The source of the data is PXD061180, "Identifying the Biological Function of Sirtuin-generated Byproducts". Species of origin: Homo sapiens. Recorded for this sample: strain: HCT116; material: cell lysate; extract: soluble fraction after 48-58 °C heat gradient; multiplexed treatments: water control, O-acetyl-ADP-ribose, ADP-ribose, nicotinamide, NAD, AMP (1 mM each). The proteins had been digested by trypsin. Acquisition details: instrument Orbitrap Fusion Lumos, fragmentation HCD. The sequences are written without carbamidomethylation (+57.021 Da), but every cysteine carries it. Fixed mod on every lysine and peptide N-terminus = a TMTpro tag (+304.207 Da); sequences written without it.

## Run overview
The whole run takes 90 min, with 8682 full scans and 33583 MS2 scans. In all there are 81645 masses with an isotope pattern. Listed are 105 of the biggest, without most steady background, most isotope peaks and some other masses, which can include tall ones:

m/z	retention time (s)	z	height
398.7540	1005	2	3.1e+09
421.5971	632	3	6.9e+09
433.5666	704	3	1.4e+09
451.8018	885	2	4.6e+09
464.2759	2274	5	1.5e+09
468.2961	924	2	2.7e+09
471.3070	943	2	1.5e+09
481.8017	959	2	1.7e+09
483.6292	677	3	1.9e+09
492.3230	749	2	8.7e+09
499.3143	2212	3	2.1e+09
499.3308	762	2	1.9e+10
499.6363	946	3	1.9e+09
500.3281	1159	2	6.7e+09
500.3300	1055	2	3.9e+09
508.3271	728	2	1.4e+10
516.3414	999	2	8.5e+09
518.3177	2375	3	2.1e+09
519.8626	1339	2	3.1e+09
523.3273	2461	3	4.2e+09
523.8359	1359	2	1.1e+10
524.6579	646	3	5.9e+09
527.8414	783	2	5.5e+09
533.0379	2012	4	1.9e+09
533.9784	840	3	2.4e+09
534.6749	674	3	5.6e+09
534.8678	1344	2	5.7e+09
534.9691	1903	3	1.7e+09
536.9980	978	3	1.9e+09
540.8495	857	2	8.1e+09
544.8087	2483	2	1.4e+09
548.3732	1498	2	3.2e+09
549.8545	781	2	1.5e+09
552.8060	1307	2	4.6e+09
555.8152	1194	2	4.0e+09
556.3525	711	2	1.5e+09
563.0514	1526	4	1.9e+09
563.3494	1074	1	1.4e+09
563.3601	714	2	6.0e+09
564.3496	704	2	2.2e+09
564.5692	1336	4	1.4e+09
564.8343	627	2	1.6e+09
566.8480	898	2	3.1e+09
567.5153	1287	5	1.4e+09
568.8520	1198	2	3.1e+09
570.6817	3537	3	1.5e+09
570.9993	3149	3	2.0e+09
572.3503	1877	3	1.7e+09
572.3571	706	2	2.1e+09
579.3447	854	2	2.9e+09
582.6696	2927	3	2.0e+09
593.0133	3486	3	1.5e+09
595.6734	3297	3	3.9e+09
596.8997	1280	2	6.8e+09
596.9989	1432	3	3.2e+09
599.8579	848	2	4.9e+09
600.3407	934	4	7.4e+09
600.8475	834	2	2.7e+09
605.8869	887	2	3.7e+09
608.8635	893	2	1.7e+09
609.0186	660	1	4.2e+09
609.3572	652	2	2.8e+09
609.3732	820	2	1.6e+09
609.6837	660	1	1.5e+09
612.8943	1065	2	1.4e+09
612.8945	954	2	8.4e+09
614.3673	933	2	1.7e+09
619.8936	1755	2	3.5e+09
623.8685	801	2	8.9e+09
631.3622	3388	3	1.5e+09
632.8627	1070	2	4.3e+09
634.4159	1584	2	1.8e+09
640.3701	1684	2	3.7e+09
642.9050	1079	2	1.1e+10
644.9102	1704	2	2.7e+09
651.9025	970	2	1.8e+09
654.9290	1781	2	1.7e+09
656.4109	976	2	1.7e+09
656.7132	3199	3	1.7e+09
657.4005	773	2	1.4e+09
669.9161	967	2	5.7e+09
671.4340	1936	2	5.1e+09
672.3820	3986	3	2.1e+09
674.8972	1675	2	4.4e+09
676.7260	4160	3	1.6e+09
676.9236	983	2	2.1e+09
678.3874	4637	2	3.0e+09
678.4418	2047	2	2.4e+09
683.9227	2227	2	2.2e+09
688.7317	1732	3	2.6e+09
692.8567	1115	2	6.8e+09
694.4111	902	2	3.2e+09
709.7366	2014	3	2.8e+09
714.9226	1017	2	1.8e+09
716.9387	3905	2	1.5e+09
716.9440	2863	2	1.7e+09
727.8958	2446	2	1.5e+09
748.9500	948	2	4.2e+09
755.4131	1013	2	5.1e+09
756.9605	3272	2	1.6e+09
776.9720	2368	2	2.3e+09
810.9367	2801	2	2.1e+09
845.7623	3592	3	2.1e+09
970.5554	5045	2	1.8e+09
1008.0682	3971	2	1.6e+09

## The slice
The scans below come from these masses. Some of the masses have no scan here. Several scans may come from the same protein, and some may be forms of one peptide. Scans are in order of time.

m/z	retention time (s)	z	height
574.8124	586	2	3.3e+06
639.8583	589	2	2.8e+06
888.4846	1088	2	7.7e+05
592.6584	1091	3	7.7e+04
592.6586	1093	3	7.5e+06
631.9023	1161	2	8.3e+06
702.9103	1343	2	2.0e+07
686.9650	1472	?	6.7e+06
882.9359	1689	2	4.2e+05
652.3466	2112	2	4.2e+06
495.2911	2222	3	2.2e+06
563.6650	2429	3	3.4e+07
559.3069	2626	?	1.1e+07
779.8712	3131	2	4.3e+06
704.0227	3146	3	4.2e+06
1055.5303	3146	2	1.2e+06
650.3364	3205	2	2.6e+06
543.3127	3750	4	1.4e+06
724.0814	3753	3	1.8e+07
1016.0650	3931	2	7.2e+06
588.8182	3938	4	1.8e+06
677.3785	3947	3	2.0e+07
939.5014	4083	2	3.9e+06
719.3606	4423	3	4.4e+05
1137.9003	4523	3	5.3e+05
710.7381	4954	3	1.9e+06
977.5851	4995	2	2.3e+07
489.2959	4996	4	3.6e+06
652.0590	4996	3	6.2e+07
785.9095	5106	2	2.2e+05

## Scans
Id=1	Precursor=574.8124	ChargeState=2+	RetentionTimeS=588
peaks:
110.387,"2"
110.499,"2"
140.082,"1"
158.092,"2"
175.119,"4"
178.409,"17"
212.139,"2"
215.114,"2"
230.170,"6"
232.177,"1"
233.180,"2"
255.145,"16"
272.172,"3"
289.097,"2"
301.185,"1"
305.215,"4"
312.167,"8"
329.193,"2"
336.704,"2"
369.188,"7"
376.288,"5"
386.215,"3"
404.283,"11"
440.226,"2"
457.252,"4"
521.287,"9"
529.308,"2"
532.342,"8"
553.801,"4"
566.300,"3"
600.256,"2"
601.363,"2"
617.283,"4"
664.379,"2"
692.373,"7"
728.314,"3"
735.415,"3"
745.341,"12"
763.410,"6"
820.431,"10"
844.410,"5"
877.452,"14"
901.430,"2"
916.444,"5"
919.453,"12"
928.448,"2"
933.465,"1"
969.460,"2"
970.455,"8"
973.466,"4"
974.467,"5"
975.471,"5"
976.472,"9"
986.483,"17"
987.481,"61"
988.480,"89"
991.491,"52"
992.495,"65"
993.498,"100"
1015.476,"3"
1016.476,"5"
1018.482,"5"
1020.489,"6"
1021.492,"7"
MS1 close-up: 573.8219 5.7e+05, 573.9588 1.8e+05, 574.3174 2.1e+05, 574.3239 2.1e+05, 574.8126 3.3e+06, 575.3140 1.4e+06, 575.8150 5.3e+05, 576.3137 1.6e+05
Proposed peptide: VQCAGGPR, 0.99
From: Serine/threonine-protein phosphatase 6 regulatory subunit 1 (PPP6R1, Q9UPN7)
What each peak is:
  158.092 y1-NH3+
  175.119 y1+
  255.145 y2-NH3+
  272.172 y2+
  289.097 CAG internal
  305.215 whole tag
  312.167 y3-NH3+
  329.193 y3+
  369.188 y4-NH3+
  376.288 a1+
  386.215 y4+
  404.283 b1+
  440.226 y5-NH3+
  457.252 y5+
  532.342 b2+
  566.300 precursor-NH3++
  600.256 y6-NH3+
  617.283 y6+
  664.379 a3+
  692.373 b3+
  728.314 y7-NH3+
  735.415 a4+
  745.341 y7+
  763.410 b4+
  820.431 b5+
  877.452 b6+

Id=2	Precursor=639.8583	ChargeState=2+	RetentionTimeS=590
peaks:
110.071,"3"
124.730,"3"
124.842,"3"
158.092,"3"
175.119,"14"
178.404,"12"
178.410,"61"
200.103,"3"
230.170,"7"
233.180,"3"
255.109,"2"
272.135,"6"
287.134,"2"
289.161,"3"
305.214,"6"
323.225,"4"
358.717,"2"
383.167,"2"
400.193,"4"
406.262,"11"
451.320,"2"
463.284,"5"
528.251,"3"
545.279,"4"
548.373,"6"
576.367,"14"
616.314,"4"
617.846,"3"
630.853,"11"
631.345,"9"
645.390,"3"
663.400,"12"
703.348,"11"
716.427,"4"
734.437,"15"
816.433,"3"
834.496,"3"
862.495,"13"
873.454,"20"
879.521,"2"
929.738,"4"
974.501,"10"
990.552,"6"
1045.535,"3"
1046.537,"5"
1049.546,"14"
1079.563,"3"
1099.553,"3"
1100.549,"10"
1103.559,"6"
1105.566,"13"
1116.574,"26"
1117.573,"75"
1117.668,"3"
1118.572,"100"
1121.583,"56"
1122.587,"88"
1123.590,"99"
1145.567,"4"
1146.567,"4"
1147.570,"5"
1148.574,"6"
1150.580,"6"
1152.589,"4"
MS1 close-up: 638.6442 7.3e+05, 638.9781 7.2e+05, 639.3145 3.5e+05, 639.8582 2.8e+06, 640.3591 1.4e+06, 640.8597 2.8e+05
Proposed peptide: TGISAQQNR, 0.99
From: Clathrin heavy chain 1 (CLTC, Q00610)
What each peak is:
  158.092 y1-NH3+
  175.119 y1+
  272.135 y2-NH3+
  287.134 SAQ internal
  289.161 y2+
  305.214 whole tag
  400.193 y3-NH3+
  406.262 b1+
  463.284 b2+
  528.251 y4-NH3+
  545.279 y4+
  548.373 a3+
  576.367 b3+
  616.314 y5+
  630.853 precursor-H2O++
  631.345 precursor-NH3++
  645.390 b4-H2O+
  663.400 b4+
  703.348 y6+
  716.427 b5-H2O+
  734.437 b5+
  816.433 y7+
  834.496 a6+
  862.495 b6+
  873.454 y8+
  990.552 b7+

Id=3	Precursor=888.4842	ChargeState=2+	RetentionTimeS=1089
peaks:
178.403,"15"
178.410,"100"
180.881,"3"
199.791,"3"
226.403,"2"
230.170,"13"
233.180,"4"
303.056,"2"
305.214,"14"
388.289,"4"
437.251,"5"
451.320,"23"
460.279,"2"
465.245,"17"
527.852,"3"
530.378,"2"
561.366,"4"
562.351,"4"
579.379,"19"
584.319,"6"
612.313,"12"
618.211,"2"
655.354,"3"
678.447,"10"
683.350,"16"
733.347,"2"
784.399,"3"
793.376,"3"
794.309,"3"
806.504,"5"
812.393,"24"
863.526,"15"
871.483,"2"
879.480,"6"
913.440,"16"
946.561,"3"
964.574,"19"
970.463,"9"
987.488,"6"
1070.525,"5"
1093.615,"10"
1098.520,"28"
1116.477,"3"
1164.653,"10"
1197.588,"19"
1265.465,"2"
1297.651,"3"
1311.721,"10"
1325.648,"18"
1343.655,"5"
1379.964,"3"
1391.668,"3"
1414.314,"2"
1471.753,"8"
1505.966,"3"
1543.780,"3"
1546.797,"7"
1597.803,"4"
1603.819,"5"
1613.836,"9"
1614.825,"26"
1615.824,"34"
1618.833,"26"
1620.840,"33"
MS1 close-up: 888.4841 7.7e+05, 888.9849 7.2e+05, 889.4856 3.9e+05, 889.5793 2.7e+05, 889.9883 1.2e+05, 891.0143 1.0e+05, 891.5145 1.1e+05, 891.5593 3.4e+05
Proposed peptide: CFAETGQVQK, 0.99
From: Clathrin heavy chain 1 (CLTC, Q00610)
What each peak is:
  305.214 whole tag
  437.251 a1+
  451.320 y1+
  465.245 b1+
  561.366 y2-H2O+
  562.351 y2-NH3+
  579.379 y2+
  584.319 a2+
  612.313 b2+
  655.354 a3+
  678.447 y3+
  683.350 b3+
  784.399 a4+
  806.504 y4+
  812.393 b4+
  863.526 y5+
  879.480 precursor-H2O++
  913.440 b5+
  946.561 y6-H2O+
  964.574 y6+
  970.463 b6+
  1070.525 a7+
  1093.615 y7+
  1098.520 b7+
  1164.653 y8+
  1197.588 b8+
  1297.651 a9+
  1311.721 y9+
  1325.648 b9+

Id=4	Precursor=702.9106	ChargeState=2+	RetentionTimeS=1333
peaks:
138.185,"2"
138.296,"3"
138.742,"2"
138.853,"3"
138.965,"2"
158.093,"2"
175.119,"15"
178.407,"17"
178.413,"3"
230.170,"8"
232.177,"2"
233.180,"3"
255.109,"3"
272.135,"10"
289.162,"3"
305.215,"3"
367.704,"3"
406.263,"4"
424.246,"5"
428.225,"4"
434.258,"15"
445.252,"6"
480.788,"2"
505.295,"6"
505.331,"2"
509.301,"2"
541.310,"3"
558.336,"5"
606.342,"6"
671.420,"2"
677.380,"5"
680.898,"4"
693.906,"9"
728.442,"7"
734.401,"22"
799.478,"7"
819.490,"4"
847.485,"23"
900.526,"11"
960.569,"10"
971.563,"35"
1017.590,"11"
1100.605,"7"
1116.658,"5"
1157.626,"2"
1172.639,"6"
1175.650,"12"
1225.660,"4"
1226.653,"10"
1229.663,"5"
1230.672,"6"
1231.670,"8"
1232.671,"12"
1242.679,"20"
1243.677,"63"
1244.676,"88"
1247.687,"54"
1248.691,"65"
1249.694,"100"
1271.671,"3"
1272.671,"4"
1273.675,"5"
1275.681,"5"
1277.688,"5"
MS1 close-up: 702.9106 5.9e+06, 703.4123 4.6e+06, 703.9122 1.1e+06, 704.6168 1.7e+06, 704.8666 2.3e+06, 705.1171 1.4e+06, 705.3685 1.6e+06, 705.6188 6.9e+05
Proposed peptide: EATAGIIGVNR, 0.99
From: Clathrin heavy chain 1 (CLTC, Q00610)
What each peak is:
  158.093 y1-NH3+
  175.119 y1+
  272.135 y2-NH3+
  289.162 y2+
  305.215 whole tag
  406.263 a1+
  428.225 y4-NH3+
  434.258 b1+
  445.252 y4+
  505.295 b2+
  541.310 y5-NH3+
  558.336 y5+
  606.342 b3+
  671.420 y6+
  677.380 b4+
  693.906 precursor-H2O++
  728.442 y7+
  734.401 b5+
  799.478 y8+
  819.490 a6+
  847.485 b6+
  900.526 y9+
  960.569 b7+
  971.563 y10+
  1017.590 b8+
  1116.658 b9+

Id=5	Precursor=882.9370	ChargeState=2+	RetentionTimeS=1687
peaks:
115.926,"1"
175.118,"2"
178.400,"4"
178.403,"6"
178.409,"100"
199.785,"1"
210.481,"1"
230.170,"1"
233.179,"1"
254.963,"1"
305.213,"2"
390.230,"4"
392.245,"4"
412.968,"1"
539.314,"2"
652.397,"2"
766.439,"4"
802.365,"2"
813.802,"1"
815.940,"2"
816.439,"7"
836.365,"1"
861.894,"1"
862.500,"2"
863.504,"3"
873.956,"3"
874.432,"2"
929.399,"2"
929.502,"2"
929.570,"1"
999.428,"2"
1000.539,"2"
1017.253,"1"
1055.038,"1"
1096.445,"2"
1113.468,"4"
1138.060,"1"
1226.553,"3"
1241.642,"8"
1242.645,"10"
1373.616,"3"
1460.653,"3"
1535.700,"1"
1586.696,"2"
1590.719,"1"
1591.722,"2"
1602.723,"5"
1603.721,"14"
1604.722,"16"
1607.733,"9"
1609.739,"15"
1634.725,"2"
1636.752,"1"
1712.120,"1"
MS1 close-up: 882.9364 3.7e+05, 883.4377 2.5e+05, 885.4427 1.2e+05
Proposed peptide: SFLNYAQSSQCR, 0.90
From: Protein MEMO1 (MEMO1, Q9Y316)
What each peak is:
  175.118 y1+
  305.213 whole tag
  392.245 b1+
  539.314 b2+
  652.397 b3+
  766.439 b4+
  836.365 y7+
  929.502 b5+
  999.428 y8+
  1000.539 b6+
  1096.445 y9-NH3+
  1113.468 y9+
  1226.553 y10+
  1373.616 y11+

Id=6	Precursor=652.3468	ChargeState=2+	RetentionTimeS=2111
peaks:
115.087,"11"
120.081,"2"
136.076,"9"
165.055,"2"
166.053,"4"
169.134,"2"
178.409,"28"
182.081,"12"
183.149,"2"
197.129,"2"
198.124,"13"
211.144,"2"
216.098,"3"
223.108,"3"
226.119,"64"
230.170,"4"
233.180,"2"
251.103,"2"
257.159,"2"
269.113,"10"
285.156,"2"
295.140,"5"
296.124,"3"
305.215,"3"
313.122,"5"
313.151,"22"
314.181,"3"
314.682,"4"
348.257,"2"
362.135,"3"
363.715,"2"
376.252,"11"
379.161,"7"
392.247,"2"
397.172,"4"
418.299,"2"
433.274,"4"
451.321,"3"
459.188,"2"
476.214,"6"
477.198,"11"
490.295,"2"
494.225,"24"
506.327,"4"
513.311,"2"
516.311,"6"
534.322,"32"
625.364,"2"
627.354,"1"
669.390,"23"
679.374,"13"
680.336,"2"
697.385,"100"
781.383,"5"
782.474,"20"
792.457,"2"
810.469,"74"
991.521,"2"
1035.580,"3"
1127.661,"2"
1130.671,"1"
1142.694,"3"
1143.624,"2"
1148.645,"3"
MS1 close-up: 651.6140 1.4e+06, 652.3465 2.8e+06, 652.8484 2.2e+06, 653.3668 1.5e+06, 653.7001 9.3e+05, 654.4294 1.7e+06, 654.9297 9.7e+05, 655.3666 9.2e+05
Proposed peptide: AGTYLPQSY, 0.99
From: Integral membrane protein 2B (ITM2B, Q9Y287)
What each peak is:
  136.076 imm. Y
  182.081 y1+
  183.149 LP-CO internal
  198.124 PQ-CO internal
  211.144 LP internal
  216.098 QS internal
  226.119 PQ internal
  251.103 y2-H2O+
  269.113 y2+
  295.140 PQS-H2O internal
  305.215 whole tag
  313.151 PQS internal
  348.257 a1+
  376.252 b1+
  379.161 y3-H2O+
  397.172 y3+
  433.274 b2+
  476.214 y4-H2O+
  477.198 y4-NH3+
  494.225 y4+
  506.327 a3+
  516.311 b3-H2O+
  534.322 b3+
  669.390 a4+
  679.374 b4-H2O+
  697.385 b4+
  782.474 a5+
  792.457 b5-H2O+
  810.469 b5+
  1035.580 b7+

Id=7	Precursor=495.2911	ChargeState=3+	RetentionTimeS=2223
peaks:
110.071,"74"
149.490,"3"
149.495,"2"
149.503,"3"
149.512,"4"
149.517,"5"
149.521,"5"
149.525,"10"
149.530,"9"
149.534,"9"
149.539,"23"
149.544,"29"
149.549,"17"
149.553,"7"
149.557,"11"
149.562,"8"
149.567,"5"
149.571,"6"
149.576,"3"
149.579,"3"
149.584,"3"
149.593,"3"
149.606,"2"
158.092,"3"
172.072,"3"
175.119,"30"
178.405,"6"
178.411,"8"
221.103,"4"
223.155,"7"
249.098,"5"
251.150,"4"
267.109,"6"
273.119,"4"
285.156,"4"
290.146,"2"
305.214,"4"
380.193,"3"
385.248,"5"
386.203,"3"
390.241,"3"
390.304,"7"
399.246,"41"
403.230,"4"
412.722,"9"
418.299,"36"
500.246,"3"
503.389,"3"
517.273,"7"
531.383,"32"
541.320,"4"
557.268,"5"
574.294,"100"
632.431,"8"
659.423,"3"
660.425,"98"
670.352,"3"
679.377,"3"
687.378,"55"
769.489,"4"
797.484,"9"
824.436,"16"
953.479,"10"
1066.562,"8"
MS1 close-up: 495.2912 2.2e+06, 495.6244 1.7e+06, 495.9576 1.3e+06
Proposed peptide: LIEHIGNLDR, 0.99
From: Clathrin heavy chain 1 (CLTC, Q00610) (or a close relative)
What each peak is:
  110.071 imm. H
  158.092 y1-NH3+
  172.072 GN internal
  175.119 y1+
  223.155 HI-CO internal
  249.098 EH-H2O internal
  251.150 HI internal
  267.109 EH internal
  273.119 y2-NH3+
  285.156 IGN internal
  290.146 y2+
  305.214 whole tag
  380.193 IEH internal
  386.203 y3-NH3+
  390.241 b4-H2O++
  390.304 a1+
  399.246 b4++
  403.230 y3+
  412.722 y7++
  418.299 b1+
  500.246 y4-NH3+
  503.389 a2+
  517.273 y4+
  531.383 b2+
  541.320 b7++
  557.268 y5-NH3+
  574.294 y5+
  632.431 a3+
  660.425 b3+
  670.352 y6-NH3+
  687.378 y6+
  769.489 a4+
  797.484 b4+
  824.436 y7+
  953.479 y8+
  1066.562 y9+

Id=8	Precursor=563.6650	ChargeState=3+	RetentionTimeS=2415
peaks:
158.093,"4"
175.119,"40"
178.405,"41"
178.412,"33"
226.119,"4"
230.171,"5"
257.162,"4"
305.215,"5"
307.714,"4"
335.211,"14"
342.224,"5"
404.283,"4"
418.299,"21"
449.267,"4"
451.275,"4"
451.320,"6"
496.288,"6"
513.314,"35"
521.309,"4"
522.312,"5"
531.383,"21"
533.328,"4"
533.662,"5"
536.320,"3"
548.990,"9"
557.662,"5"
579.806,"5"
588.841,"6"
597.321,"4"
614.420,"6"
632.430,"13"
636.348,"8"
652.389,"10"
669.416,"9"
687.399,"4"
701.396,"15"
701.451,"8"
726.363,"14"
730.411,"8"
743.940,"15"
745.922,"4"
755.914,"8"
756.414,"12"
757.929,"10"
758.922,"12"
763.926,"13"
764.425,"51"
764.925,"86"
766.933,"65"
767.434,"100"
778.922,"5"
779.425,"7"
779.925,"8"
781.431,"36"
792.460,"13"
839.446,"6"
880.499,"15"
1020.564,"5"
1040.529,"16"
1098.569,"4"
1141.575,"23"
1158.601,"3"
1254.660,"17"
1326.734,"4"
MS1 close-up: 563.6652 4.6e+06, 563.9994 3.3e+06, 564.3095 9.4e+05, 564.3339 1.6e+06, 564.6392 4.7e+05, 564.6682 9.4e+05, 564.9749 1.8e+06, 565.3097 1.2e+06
Proposed peptide: LLTCVERPQLR, 0.99
From: Serine/threonine-protein phosphatase 6 regulatory subunit 1 (PPP6R1, Q9UPN7)
What each peak is:
  158.093 y1-NH3+
  175.119 y1+
  257.162 y4++
  305.215 whole tag
  335.211 y5++
  418.299 b1+
  449.267 y7++
  496.288 y4-NH3+
  513.314 y4+
  531.383 b2+
  557.662 precursor-H2O+++
  579.806 y9++
  588.841 b7++
  614.420 b3-H2O+
  632.430 b3+
  636.348 y10++
  652.389 y5-NH3+
  669.416 y5+
  701.396 b9++
  781.431 y6-NH3+
  792.460 b4+
  880.499 y7-NH3+
  1020.564 b6+
  1040.529 y8-NH3+
  1141.575 y9-NH3+
  1158.601 y9+
  1254.660 y10-NH3+

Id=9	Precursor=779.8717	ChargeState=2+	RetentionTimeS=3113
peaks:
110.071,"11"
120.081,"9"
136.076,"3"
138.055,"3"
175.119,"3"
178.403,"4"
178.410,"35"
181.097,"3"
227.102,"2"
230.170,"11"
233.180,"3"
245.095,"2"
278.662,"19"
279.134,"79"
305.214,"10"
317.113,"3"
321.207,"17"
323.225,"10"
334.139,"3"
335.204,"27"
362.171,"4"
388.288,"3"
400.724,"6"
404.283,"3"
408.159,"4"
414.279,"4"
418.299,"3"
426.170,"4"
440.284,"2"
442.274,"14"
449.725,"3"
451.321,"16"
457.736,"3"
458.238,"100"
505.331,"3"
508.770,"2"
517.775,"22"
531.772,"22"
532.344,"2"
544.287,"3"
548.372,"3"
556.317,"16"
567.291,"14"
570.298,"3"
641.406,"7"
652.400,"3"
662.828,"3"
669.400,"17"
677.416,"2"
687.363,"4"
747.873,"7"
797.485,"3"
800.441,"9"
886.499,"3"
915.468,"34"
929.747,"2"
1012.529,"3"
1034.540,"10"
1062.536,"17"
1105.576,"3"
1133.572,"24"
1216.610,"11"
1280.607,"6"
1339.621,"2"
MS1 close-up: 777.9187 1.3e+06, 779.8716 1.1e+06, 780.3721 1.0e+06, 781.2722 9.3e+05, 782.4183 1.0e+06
Proposed peptide: HNIMDFAM[+15.9949]PY, 0.99
From: Clathrin heavy chain 1 (CLTC, Q00610)
What each peak is:
  110.071 imm. H
  120.081 imm. F
  136.076 imm. Y
  245.095 M[+15.9949]P internal
  279.134 y2+
  305.214 whole tag
  334.139 DFA internal
  362.171 y3-CH4SO+
  408.159 y3-H2O+
  414.279 a1+
  426.170 y3+
  442.274 b1+
  449.725 b5-NH3++
  458.238 b5++
  531.772 b6++
  556.317 b2+
  567.291 b7++
  641.406 a3+
  669.400 b3+
  747.873 precursor-CH4SO++
  800.441 b4+
  915.468 b5+
  1034.540 a6+
  1062.536 b6+
  1105.576 a7+
  1133.572 b7+
  1216.610 b8-CH4SO+
  1280.607 b8+

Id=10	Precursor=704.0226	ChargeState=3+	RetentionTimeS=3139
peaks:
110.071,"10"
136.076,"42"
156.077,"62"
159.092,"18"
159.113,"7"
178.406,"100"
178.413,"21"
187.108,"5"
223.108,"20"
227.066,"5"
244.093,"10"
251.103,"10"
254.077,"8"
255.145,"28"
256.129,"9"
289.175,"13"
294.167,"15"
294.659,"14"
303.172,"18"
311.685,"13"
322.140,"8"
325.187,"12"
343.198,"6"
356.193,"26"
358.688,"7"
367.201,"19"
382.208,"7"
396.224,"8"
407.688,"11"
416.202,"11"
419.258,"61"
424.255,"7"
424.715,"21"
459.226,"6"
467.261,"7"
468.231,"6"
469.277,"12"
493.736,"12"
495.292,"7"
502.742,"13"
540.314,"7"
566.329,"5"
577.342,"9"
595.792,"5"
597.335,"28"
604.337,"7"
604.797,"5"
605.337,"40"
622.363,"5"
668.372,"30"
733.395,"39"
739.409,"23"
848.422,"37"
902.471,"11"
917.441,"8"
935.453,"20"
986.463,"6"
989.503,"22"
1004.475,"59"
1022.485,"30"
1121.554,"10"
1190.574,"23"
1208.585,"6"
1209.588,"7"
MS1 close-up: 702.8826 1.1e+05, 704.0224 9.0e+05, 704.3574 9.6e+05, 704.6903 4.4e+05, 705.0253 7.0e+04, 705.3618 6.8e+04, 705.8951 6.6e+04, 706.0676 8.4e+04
Proposed peptide: NWQDSSVSYAAGALTVH, 0.99
From: Protein MEMO1 (MEMO1, Q9Y316)
What each peak is:
  110.071 imm. H
  136.076 imm. Y
  156.077 y1+
  159.092 imm. W
  159.113 SV-CO internal
  187.108 SV internal
  223.108 SY-CO internal
  244.093 QD internal
  251.103 SY internal
  255.145 y2+
  322.140 SYA internal
  343.198 GALT internal
  356.193 y3+
  419.258 b1+
  469.277 y4+
  540.314 y5+
  577.342 a2+
  597.335 y6+
  605.337 b2+
  668.372 y7+
  733.395 b3+
  739.409 y8+
  848.422 b4+
  902.471 y9+
  917.441 b5-H2O+
  935.453 b5+
  989.503 y10+
  1004.475 b6-H2O+
  1022.485 b6+
  1121.554 b7+
  1190.574 b8-H2O+
  1208.585 b8+
  1209.588 b8+ isotope

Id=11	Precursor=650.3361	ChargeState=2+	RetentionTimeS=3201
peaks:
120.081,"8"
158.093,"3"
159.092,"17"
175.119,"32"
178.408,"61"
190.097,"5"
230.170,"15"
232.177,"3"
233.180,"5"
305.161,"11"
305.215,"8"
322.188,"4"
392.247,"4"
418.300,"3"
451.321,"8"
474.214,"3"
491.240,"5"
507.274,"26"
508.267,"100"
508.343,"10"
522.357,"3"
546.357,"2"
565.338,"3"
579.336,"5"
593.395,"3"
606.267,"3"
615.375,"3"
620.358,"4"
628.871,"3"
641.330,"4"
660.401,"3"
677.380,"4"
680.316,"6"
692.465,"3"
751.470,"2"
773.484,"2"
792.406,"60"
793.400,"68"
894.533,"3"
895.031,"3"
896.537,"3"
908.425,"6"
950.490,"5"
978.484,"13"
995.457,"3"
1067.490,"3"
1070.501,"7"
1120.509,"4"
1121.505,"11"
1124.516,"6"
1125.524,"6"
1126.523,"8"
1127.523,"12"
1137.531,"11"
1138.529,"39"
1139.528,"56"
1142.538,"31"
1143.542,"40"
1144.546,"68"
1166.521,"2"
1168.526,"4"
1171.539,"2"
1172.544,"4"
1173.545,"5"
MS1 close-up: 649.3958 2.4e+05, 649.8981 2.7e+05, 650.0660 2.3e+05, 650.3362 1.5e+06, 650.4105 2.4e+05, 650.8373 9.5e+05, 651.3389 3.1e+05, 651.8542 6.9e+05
Proposed peptide: SDIGDWFR, 0.99
From: Derlin-1 (DERL1, Q9BUN8)
What each peak is:
  120.081 imm. F
  158.093 y1-NH3+
  159.092 imm. W
  175.119 y1+
  305.161 y2-NH3+
  305.215 whole tag
  322.188 y2+
  392.247 b1+
  491.240 y3-NH3+
  507.274 b2+
  508.267 y3+
  606.267 y4-NH3+
  620.358 b3+
  641.330 precursor-H2O++
  677.380 b4+
  680.316 y5+
  792.406 b5+
  793.400 y6+
  908.425 y7+
  950.490 a6+
  978.484 b6+

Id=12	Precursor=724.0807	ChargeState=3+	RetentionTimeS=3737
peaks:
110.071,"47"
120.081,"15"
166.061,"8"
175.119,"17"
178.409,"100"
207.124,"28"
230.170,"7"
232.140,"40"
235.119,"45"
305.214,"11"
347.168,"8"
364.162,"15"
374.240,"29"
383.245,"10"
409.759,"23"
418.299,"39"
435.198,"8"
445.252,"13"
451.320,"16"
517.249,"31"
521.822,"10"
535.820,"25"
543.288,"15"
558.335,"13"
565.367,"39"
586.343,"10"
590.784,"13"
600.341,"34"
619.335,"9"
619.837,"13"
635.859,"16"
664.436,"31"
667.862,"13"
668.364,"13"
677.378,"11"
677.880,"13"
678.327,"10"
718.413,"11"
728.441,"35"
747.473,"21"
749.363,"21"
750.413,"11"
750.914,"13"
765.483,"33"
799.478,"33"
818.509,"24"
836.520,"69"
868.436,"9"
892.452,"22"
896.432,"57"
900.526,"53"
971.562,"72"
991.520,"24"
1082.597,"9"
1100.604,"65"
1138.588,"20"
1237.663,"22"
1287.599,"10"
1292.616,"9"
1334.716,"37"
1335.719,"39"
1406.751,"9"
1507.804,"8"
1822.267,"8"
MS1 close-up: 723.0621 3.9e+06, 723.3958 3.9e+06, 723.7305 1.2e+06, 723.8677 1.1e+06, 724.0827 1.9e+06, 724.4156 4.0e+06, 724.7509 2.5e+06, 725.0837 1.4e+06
Compared with scan 4, this peptide measures about 765.41 Da heavier. Recurring here: scan 4's y1+, y4+, y5+, y7+, y8+, y9+ and y10+.
Proposed peptide: IFVTAPHEATAGIIGVNR, 0.99
From: Clathrin heavy chain 1 (CLTC, Q00610)
What each peak is:
  110.071 imm. H
  120.081 imm. F
  175.119 y1+
  207.124 PH-CO internal
  235.119 PH internal
  305.214 whole tag
  364.162 PHE internal
  418.299 b1+
  435.198 APHE internal
  445.252 y4+
  535.820 b7++
  558.335 y5+
  565.367 b2+
  600.341 b8++
  619.335 y12++
  619.837 y12++ isotope
  635.859 b9++
  664.436 b3+
  667.862 y13++
  668.364 y13++ isotope
  677.378 b10-H2O++
  677.880 b10-H2O++ isotope
  728.441 y7+
  747.473 b4-H2O+
  750.413 b12++
  750.914 b12++ isotope
  765.483 b4+
  799.478 y8+
  818.509 b5-H2O+
  836.520 b5+
  900.526 y9+
  971.562 y10+
  1082.597 y11-H2O+
  1100.604 y11+
  1237.663 y12+
  1334.716 y13+
  1335.719 y13+ isotope

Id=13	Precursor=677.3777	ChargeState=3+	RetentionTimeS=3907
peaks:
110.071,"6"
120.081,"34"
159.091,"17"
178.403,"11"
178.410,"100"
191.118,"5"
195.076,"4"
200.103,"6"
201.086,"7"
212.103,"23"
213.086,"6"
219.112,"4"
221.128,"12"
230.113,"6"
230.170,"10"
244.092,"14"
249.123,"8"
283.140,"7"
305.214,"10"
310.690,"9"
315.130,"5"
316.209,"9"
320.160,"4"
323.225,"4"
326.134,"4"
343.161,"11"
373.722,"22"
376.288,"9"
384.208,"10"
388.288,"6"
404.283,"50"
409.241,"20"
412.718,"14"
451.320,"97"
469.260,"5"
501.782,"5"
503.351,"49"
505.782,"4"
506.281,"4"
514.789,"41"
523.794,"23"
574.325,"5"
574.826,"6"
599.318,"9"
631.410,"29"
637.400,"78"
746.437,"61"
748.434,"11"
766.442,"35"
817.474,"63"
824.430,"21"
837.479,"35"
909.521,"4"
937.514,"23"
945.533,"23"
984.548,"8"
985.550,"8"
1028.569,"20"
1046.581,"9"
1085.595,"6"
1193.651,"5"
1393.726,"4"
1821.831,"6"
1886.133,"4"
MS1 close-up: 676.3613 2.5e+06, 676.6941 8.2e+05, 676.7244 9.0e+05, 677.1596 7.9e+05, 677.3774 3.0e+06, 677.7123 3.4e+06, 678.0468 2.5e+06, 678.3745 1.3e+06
Proposed peptide: VVQDAQTFAEWK, 0.99
From: Alpha-N-acetylgalactosaminidase (NAGA, P17050)
What each peak is:
  120.081 imm. F
  159.091 imm. W
  191.118 FA-CO internal
  200.103 AQ internal
  201.086 AE internal
  212.103 QT-H2O internal
  219.112 FA internal
  221.128 TF-CO internal
  230.113 QT internal
  244.092 QD internal
  249.123 TF internal
  305.214 whole tag
  310.690 y2-NH3++
  315.130 QDA internal
  320.160 TFA internal
  343.161 VQD internal
  376.288 a1+
  404.283 b1+
  451.320 y1+
  503.351 b2+
  631.410 b3+
  637.400 y2+
  746.437 b4+
  748.434 y3-H2O+
  766.442 y3+
  817.474 b5+
  837.479 y4+
  945.533 b6+
  984.548 y5+
  985.550 y5+ isotope
  1028.569 b7-H2O+
  1046.581 b7+
  1085.595 y6+
  1193.651 b8+
  1393.726 b10+

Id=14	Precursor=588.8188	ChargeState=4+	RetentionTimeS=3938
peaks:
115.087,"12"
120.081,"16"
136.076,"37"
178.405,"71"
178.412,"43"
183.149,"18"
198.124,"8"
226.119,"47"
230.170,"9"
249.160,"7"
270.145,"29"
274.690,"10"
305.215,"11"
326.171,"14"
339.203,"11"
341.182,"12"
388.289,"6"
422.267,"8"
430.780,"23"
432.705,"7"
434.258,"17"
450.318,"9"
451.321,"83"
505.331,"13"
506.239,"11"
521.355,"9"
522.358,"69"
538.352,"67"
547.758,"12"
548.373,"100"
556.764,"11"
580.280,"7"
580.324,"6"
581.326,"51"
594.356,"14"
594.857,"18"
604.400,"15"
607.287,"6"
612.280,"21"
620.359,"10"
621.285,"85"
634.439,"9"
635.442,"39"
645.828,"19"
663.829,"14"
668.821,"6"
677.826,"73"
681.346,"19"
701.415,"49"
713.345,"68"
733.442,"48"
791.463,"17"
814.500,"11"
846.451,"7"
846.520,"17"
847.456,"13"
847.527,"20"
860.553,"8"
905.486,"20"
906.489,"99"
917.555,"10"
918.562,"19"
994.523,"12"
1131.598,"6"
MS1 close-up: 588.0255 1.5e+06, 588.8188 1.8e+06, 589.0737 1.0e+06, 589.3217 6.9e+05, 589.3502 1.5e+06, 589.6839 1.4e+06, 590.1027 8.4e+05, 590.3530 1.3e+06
Proposed peptide: AHM[+15.9949]GM[+15.9949]FTELAILYSK, 0.99
From: Clathrin heavy chain 1 (CLTC, Q00610) (or a close relative)
What each peak is:
  120.081 imm. F
  136.076 imm. Y
  305.215 whole tag
  432.705 b5++
  451.321 y1+
  506.239 b6++
  538.352 y2+
  547.758 b7-H2O++
  556.764 b7++
  612.280 b8-H2O++
  621.285 b8++
  668.821 b9-H2O++
  677.826 b9++
  701.415 y3+
  713.345 b10++
  814.500 y4+

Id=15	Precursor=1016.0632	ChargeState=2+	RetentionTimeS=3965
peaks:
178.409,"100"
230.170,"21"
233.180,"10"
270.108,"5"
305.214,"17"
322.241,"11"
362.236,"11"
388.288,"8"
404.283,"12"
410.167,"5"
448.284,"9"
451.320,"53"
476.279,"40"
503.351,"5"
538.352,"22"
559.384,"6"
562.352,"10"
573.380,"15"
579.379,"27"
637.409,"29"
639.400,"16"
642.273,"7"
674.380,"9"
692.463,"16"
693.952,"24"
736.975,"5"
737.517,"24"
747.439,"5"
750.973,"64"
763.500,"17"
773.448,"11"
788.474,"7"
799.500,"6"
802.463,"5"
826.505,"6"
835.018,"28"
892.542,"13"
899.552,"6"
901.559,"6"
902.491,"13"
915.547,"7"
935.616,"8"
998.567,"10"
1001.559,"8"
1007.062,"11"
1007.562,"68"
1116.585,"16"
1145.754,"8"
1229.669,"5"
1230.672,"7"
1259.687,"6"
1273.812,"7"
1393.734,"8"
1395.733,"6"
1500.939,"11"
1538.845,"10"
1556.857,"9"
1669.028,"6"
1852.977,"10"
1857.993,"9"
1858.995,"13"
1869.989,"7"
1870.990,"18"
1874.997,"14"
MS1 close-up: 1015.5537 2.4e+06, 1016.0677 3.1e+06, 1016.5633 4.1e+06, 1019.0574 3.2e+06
Proposed peptide: VVQDAQTFAEWK selected as M+1, 0.40
From: Alpha-N-acetylgalactosaminidase (NAGA, P17050), if the peptide is right
What each peak is:
  305.214 whole tag
  404.283 b1+
  451.320 y1+
  503.351 b2+
  1393.734 b10+

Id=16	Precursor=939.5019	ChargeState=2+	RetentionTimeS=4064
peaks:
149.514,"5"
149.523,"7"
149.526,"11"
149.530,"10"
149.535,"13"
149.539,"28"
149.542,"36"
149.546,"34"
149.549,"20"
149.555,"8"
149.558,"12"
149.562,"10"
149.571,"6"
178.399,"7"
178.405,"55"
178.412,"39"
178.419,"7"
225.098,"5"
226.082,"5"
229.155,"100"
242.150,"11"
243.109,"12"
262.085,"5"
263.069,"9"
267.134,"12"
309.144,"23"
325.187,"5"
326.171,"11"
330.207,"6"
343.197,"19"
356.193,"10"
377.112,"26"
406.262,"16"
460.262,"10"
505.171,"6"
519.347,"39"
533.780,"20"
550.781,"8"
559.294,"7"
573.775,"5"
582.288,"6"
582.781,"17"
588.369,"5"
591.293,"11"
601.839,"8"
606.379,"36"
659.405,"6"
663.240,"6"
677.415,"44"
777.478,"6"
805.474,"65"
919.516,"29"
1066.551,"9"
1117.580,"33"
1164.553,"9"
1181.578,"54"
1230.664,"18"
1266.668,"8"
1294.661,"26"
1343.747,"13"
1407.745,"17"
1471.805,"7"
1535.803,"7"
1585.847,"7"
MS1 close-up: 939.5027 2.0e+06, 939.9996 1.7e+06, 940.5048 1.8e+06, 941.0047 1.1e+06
Proposed peptide: TISAQNM[+15.9949]DILQNPL, 0.99
From: Alpha-N-acetylgalactosaminidase (NAGA, P17050)
What each peak is:
  229.155 y2+
  242.150 LQ internal
  243.109 QN internal
  262.085 NM[+15.9949] internal
  263.069 M[+15.9949]D internal
  325.187 y3-H2O+
  326.171 y3-NH3+
  343.197 y3+
  356.193 LQN internal
  377.112 NM[+15.9949]D internal
  406.262 b1+
  505.171 QNM[+15.9949]D internal
  519.347 b2+
  588.369 b3-H2O+
  606.379 b3+
  659.405 b4-H2O+
  677.415 b4+
  777.478 a5+
  805.474 b5+
  919.516 b6+
  1066.551 b7+
  1117.580 b8-CH4SO+
  1164.553 b8-NH3+
  1181.578 b8+
  1230.664 b9-CH4SO+
  1266.668 a9+
  1294.661 b9+
  1343.747 b10-CH4SO+
  1407.745 b10+
  1471.805 b11-CH4SO+
  1535.803 b11+
  1585.847 b12-CH4SO+

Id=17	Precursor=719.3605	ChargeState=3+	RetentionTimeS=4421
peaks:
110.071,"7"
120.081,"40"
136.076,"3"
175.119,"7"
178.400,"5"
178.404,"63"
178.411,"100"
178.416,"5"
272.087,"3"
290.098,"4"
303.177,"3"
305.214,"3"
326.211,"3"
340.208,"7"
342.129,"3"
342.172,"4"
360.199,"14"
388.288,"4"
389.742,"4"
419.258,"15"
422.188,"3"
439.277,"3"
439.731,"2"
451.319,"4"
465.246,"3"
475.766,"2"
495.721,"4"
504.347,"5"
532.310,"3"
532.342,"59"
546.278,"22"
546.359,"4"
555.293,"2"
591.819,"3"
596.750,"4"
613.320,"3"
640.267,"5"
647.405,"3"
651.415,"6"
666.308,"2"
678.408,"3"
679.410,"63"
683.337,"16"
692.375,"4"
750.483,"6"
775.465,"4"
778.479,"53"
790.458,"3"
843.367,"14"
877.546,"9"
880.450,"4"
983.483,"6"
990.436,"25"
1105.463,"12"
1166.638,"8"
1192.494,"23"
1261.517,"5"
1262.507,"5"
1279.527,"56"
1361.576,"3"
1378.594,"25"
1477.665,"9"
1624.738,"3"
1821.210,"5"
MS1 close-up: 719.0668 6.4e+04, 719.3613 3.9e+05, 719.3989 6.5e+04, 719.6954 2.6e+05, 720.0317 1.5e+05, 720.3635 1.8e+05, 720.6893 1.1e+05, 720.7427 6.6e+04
Proposed peptide: NLFVVSSDFCHWGQR, 0.99
From: Protein MEMO1 (MEMO1, Q9Y316)
What each peak is:
  110.071 imm. H
  120.081 imm. F
  175.119 y1+
  272.087 SSD-H2O internal
  290.098 SSD internal
  303.177 y2+
  305.214 whole tag
  342.172 y5++
  360.199 y3+
  419.258 b1+
  422.188 y6++
  495.721 y7++
  504.347 a2+
  532.342 b2+
  546.278 y4+
  596.750 y9++
  640.267 y10++
  651.415 a3+
  666.308 y5-NH3+
  679.410 b3+
  683.337 y5+
  750.483 a4+
  778.479 b4+
  843.367 y6+
  877.546 b5+
  990.436 y7+
  1105.463 y8+
  1166.638 b8+
  1192.494 y9+
  1261.517 y10-H2O+
  1262.507 y10-NH3+
  1279.527 y10+
  1361.576 y11-NH3+
  1378.594 y11+
  1477.665 y12+
  1624.738 y13+

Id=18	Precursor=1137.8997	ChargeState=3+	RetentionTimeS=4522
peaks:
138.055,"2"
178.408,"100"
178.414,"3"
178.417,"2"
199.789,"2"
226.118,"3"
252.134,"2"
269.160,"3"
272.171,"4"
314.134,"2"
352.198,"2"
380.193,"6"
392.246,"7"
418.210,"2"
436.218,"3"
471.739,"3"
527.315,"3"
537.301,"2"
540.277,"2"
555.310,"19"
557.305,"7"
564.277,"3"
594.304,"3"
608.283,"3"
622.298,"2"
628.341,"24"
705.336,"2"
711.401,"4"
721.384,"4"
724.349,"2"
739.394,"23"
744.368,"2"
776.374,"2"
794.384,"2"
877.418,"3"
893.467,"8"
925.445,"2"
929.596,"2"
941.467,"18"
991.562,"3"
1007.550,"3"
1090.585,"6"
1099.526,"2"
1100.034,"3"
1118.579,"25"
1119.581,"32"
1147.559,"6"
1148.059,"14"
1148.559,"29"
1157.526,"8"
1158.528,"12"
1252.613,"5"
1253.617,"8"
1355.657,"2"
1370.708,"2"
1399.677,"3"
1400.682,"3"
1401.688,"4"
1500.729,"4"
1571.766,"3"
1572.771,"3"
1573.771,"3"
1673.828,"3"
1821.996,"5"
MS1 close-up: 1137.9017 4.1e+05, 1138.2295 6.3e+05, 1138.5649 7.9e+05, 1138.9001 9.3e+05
Proposed peptide: SYPSPGPQPPGPSWTATFDPVPTDAPTSPR, 0.90
From: Serine/threonine-protein phosphatase 6 regulatory subunit 1 (PPP6R1, Q9UPN7)
What each peak is:
  226.118 PQ internal
  252.134 PGP internal
  272.171 y2+
  314.134 PTD internal
  380.193 PGPQ internal
  392.246 b1+
  436.218 PSPGP internal
  527.315 a2+
  537.301 b2-H2O+
  540.277 y5-NH3+
  555.310 b2+
  557.305 y5+
  564.277 PSPGPQ internal
  622.298 PPGPSW internal
  628.341 y6+
  711.401 a4+
  721.384 b4-H2O+
  739.394 b4+
  893.467 b6+
  941.467 y9+
  1090.585 a8+
  1118.579 b8+
  1119.581 y11-H2O+
  1147.559 y22++
  1148.059 y22++ isotope
  1148.559 y22++ 2nd isotope
  1252.613 y12+
  1399.677 y13+
  1400.682 y13+ isotope
  1401.688 y13+ 2nd isotope
  1500.729 y14+
  1571.766 y15+
  1572.771 y15+ isotope
  1573.771 y15+ 2nd isotope

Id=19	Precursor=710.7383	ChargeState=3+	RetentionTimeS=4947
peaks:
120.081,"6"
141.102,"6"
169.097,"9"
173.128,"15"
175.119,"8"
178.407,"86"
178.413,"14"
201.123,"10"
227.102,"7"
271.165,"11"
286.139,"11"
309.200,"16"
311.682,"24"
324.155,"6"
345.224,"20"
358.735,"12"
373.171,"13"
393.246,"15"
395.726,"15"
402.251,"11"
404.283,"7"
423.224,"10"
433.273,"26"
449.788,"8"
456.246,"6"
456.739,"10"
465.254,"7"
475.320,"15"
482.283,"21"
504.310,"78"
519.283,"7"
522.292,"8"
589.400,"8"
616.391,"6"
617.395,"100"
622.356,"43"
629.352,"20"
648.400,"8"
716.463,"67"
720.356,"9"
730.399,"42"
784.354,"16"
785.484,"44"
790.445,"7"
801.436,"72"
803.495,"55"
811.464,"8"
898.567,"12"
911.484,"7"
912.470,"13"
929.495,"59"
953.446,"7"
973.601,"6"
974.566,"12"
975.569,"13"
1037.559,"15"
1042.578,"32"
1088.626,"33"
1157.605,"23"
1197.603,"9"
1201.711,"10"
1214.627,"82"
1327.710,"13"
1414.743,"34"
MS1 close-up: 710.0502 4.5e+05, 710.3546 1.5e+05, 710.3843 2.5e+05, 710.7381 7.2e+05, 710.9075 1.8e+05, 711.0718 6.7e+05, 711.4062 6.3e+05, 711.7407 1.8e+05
Proposed peptide: QALVSIGDLQATFHGIR, 0.99
From: Serine/threonine-protein phosphatase 6 regulatory subunit 1 (PPP6R1, Q9UPN7)
What each peak is:
  120.081 imm. F
  173.128 SI-CO internal
  175.119 y1+
  201.123 SI internal
  286.139 IGD internal
  345.224 y3+
  373.171 SIGD internal
  433.273 b1+
  456.246 y8-H2O++
  456.739 y8-NH3++
  465.254 y8++
  482.283 y4+
  504.310 b2+
  589.400 a3+
  617.395 b3+
  629.352 y5+
  716.463 b4+
  730.399 y6+
  785.484 b5-H2O+
  801.436 y7+
  803.495 b5+
  898.567 b6-H2O+
  911.484 y8-H2O+
  912.470 y8-NH3+
  929.495 y8+
  973.601 b7+
  1042.578 y9+
  1088.626 b8+
  1157.605 y10+
  1197.603 y11-NH3+
  1201.711 b9+
  1214.627 y11+
  1327.710 y12+
  1414.743 y13+

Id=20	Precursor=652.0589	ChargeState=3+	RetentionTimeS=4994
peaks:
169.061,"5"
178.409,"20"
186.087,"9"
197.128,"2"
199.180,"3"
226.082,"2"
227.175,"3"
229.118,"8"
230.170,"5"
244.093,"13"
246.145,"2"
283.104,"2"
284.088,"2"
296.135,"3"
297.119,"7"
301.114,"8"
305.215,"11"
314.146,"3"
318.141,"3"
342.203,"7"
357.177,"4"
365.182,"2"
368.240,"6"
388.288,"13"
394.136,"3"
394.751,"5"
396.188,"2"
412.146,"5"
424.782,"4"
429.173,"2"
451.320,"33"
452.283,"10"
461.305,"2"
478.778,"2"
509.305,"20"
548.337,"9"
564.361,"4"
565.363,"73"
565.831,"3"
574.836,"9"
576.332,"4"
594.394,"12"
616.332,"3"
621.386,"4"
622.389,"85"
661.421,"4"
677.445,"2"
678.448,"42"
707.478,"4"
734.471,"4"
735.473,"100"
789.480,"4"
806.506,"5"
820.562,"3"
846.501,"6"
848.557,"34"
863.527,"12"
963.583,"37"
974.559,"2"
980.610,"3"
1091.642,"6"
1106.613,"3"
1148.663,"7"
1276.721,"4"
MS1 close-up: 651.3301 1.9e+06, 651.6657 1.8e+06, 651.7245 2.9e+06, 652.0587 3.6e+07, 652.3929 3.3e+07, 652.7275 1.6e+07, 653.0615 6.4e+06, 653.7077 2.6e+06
Proposed peptide: FGILLDQGQLNK, 0.99
From: Clathrin heavy chain 1 (CLTC, Q00610) (or a close relative)
What each peak is:
  186.087 QG internal
  199.180 IL-CO internal
  227.175 IL internal
  229.118 LD internal
  244.093 DQ internal
  301.114 DQG internal
  305.215 whole tag
  314.146 QGQ internal
  342.203 LLD internal
  357.177 LDQ internal
  429.173 DQGQ internal
  451.320 y1+
  452.283 b1+
  509.305 b2+
  548.337 y2-NH3+
  565.363 y2+
  594.394 a3+
  622.389 b3+
  661.421 y3-NH3+
  678.448 y3+
  707.478 a4+
  735.473 b4+
  789.480 y4-NH3+
  806.506 y4+
  820.562 a5+
  846.501 y5-NH3+
  848.557 b5+
  863.527 y5+
  963.583 b6+
  974.559 y6-NH3+
  1091.642 b7+
  1106.613 y7+
  1148.663 b8+
  1276.721 b9+

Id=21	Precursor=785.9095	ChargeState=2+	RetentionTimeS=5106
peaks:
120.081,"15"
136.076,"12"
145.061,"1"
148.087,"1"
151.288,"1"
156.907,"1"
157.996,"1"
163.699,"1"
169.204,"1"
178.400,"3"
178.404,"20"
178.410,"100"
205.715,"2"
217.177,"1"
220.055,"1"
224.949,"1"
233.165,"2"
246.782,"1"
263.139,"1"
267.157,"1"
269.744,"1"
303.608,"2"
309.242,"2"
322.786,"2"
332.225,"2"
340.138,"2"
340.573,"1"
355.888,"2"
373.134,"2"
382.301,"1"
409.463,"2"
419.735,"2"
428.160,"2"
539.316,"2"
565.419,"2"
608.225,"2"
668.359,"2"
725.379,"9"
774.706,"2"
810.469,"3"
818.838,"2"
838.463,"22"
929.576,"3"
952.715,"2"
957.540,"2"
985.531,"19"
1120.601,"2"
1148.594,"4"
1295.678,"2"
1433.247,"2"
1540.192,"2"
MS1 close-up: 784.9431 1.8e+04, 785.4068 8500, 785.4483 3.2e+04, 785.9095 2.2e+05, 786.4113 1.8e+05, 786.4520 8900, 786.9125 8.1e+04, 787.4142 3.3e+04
Proposed peptide: SFEGLFYFLGS, 0.99
From: Clathrin heavy chain 1 (CLTC, Q00610)
What each peak is:
  120.081 imm. F
  136.076 imm. Y
  145.061 y2-H2O+
  539.316 b2+
  668.359 b3+
  725.379 b4+
  810.469 a5+
  838.463 b5+
  957.540 a6+
  985.531 b6+
  1120.601 a7+
  1148.594 b7+

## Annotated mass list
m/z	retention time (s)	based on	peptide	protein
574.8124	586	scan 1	VQCAGGPR	PPP6R1
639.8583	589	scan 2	TGISAQQNR	CLTC
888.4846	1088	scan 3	CFAETGQVQK	CLTC
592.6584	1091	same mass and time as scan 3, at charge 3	CFAETGQVQK	CLTC
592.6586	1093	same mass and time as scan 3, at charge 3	CFAETGQVQK	CLTC
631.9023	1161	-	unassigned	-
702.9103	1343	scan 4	EATAGIIGVNR	CLTC
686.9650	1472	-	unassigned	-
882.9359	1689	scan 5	SFLNYAQSSQCR	MEMO1
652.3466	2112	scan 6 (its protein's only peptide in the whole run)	AGTYLPQSY	ITM2B (rests on one peptide)
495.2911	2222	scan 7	LIEHIGNLDR	CLTC (or a close relative)
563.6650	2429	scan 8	LLTCVERPQLR	PPP6R1
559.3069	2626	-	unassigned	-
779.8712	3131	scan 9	HNIMDFAM[+15.9949]PY	CLTC
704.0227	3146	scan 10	NWQDSSVSYAAGALTVH	MEMO1
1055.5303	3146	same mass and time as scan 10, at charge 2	NWQDSSVSYAAGALTVH	MEMO1
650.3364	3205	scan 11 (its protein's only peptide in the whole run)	SDIGDWFR	DERL1 (rests on one peptide)
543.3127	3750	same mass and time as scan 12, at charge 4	IFVTAPHEATAGIIGVNR	CLTC
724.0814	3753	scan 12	IFVTAPHEATAGIIGVNR	CLTC
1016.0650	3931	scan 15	VVQDAQTFAEWK selected as M+1 (only a guess)	NAGA, if the peptide is right
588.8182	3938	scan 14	AHM[+15.9949]GM[+15.9949]FTELAILYSK	CLTC (or a close relative)
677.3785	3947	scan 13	VVQDAQTFAEWK	NAGA
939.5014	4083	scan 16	TISAQNM[+15.9949]DILQNPL	NAGA
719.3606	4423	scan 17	NLFVVSSDFCHWGQR	MEMO1
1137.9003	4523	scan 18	SYPSPGPQPPGPSWTATFDPVPTDAPTSPR	PPP6R1
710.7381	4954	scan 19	QALVSIGDLQATFHGIR	PPP6R1
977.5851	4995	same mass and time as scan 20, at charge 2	FGILLDQGQLNK	CLTC (or a close relative)
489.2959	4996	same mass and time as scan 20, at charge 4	FGILLDQGQLNK	CLTC (or a close relative)
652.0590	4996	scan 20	FGILLDQGQLNK	CLTC (or a close relative)
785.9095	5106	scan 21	SFEGLFYFLGS	CLTC

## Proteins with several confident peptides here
- Scans 1, 8, 18 and 19: 4 peptides of Serine/threonine-protein phosphatase 6 regulatory subunit 1 (PPP6R1, Q9UPN7). These scans cover residues 169-179, 453-460, 699-728 and 796-812 of its 881 residues.
- Scans 2, 3, 4, 7, 9, 12, 14, 20 and 21: 9 peptides of Clathrin heavy chain 1 (CLTC, Q00610). These scans cover residues 168-176, 303-320, 418-429, 491-500, 707-717, 1085-1094, 1312-1326 and 1589-1598 of its 1675 residues. 3 of the peptides could also come from a close relative.
- Scans 5, 10 and 17: 3 peptides of Protein MEMO1 (MEMO1, Q9Y316). These scans cover residues 182-196 and 269-297 of its 297 residues.
- Scans 13 and 16: 2 peptides of Alpha-N-acetylgalactosaminidase (NAGA, P17050). These scans cover residues 138-149 and 288-301 of its 411 residues. Scan 15 may belong here too.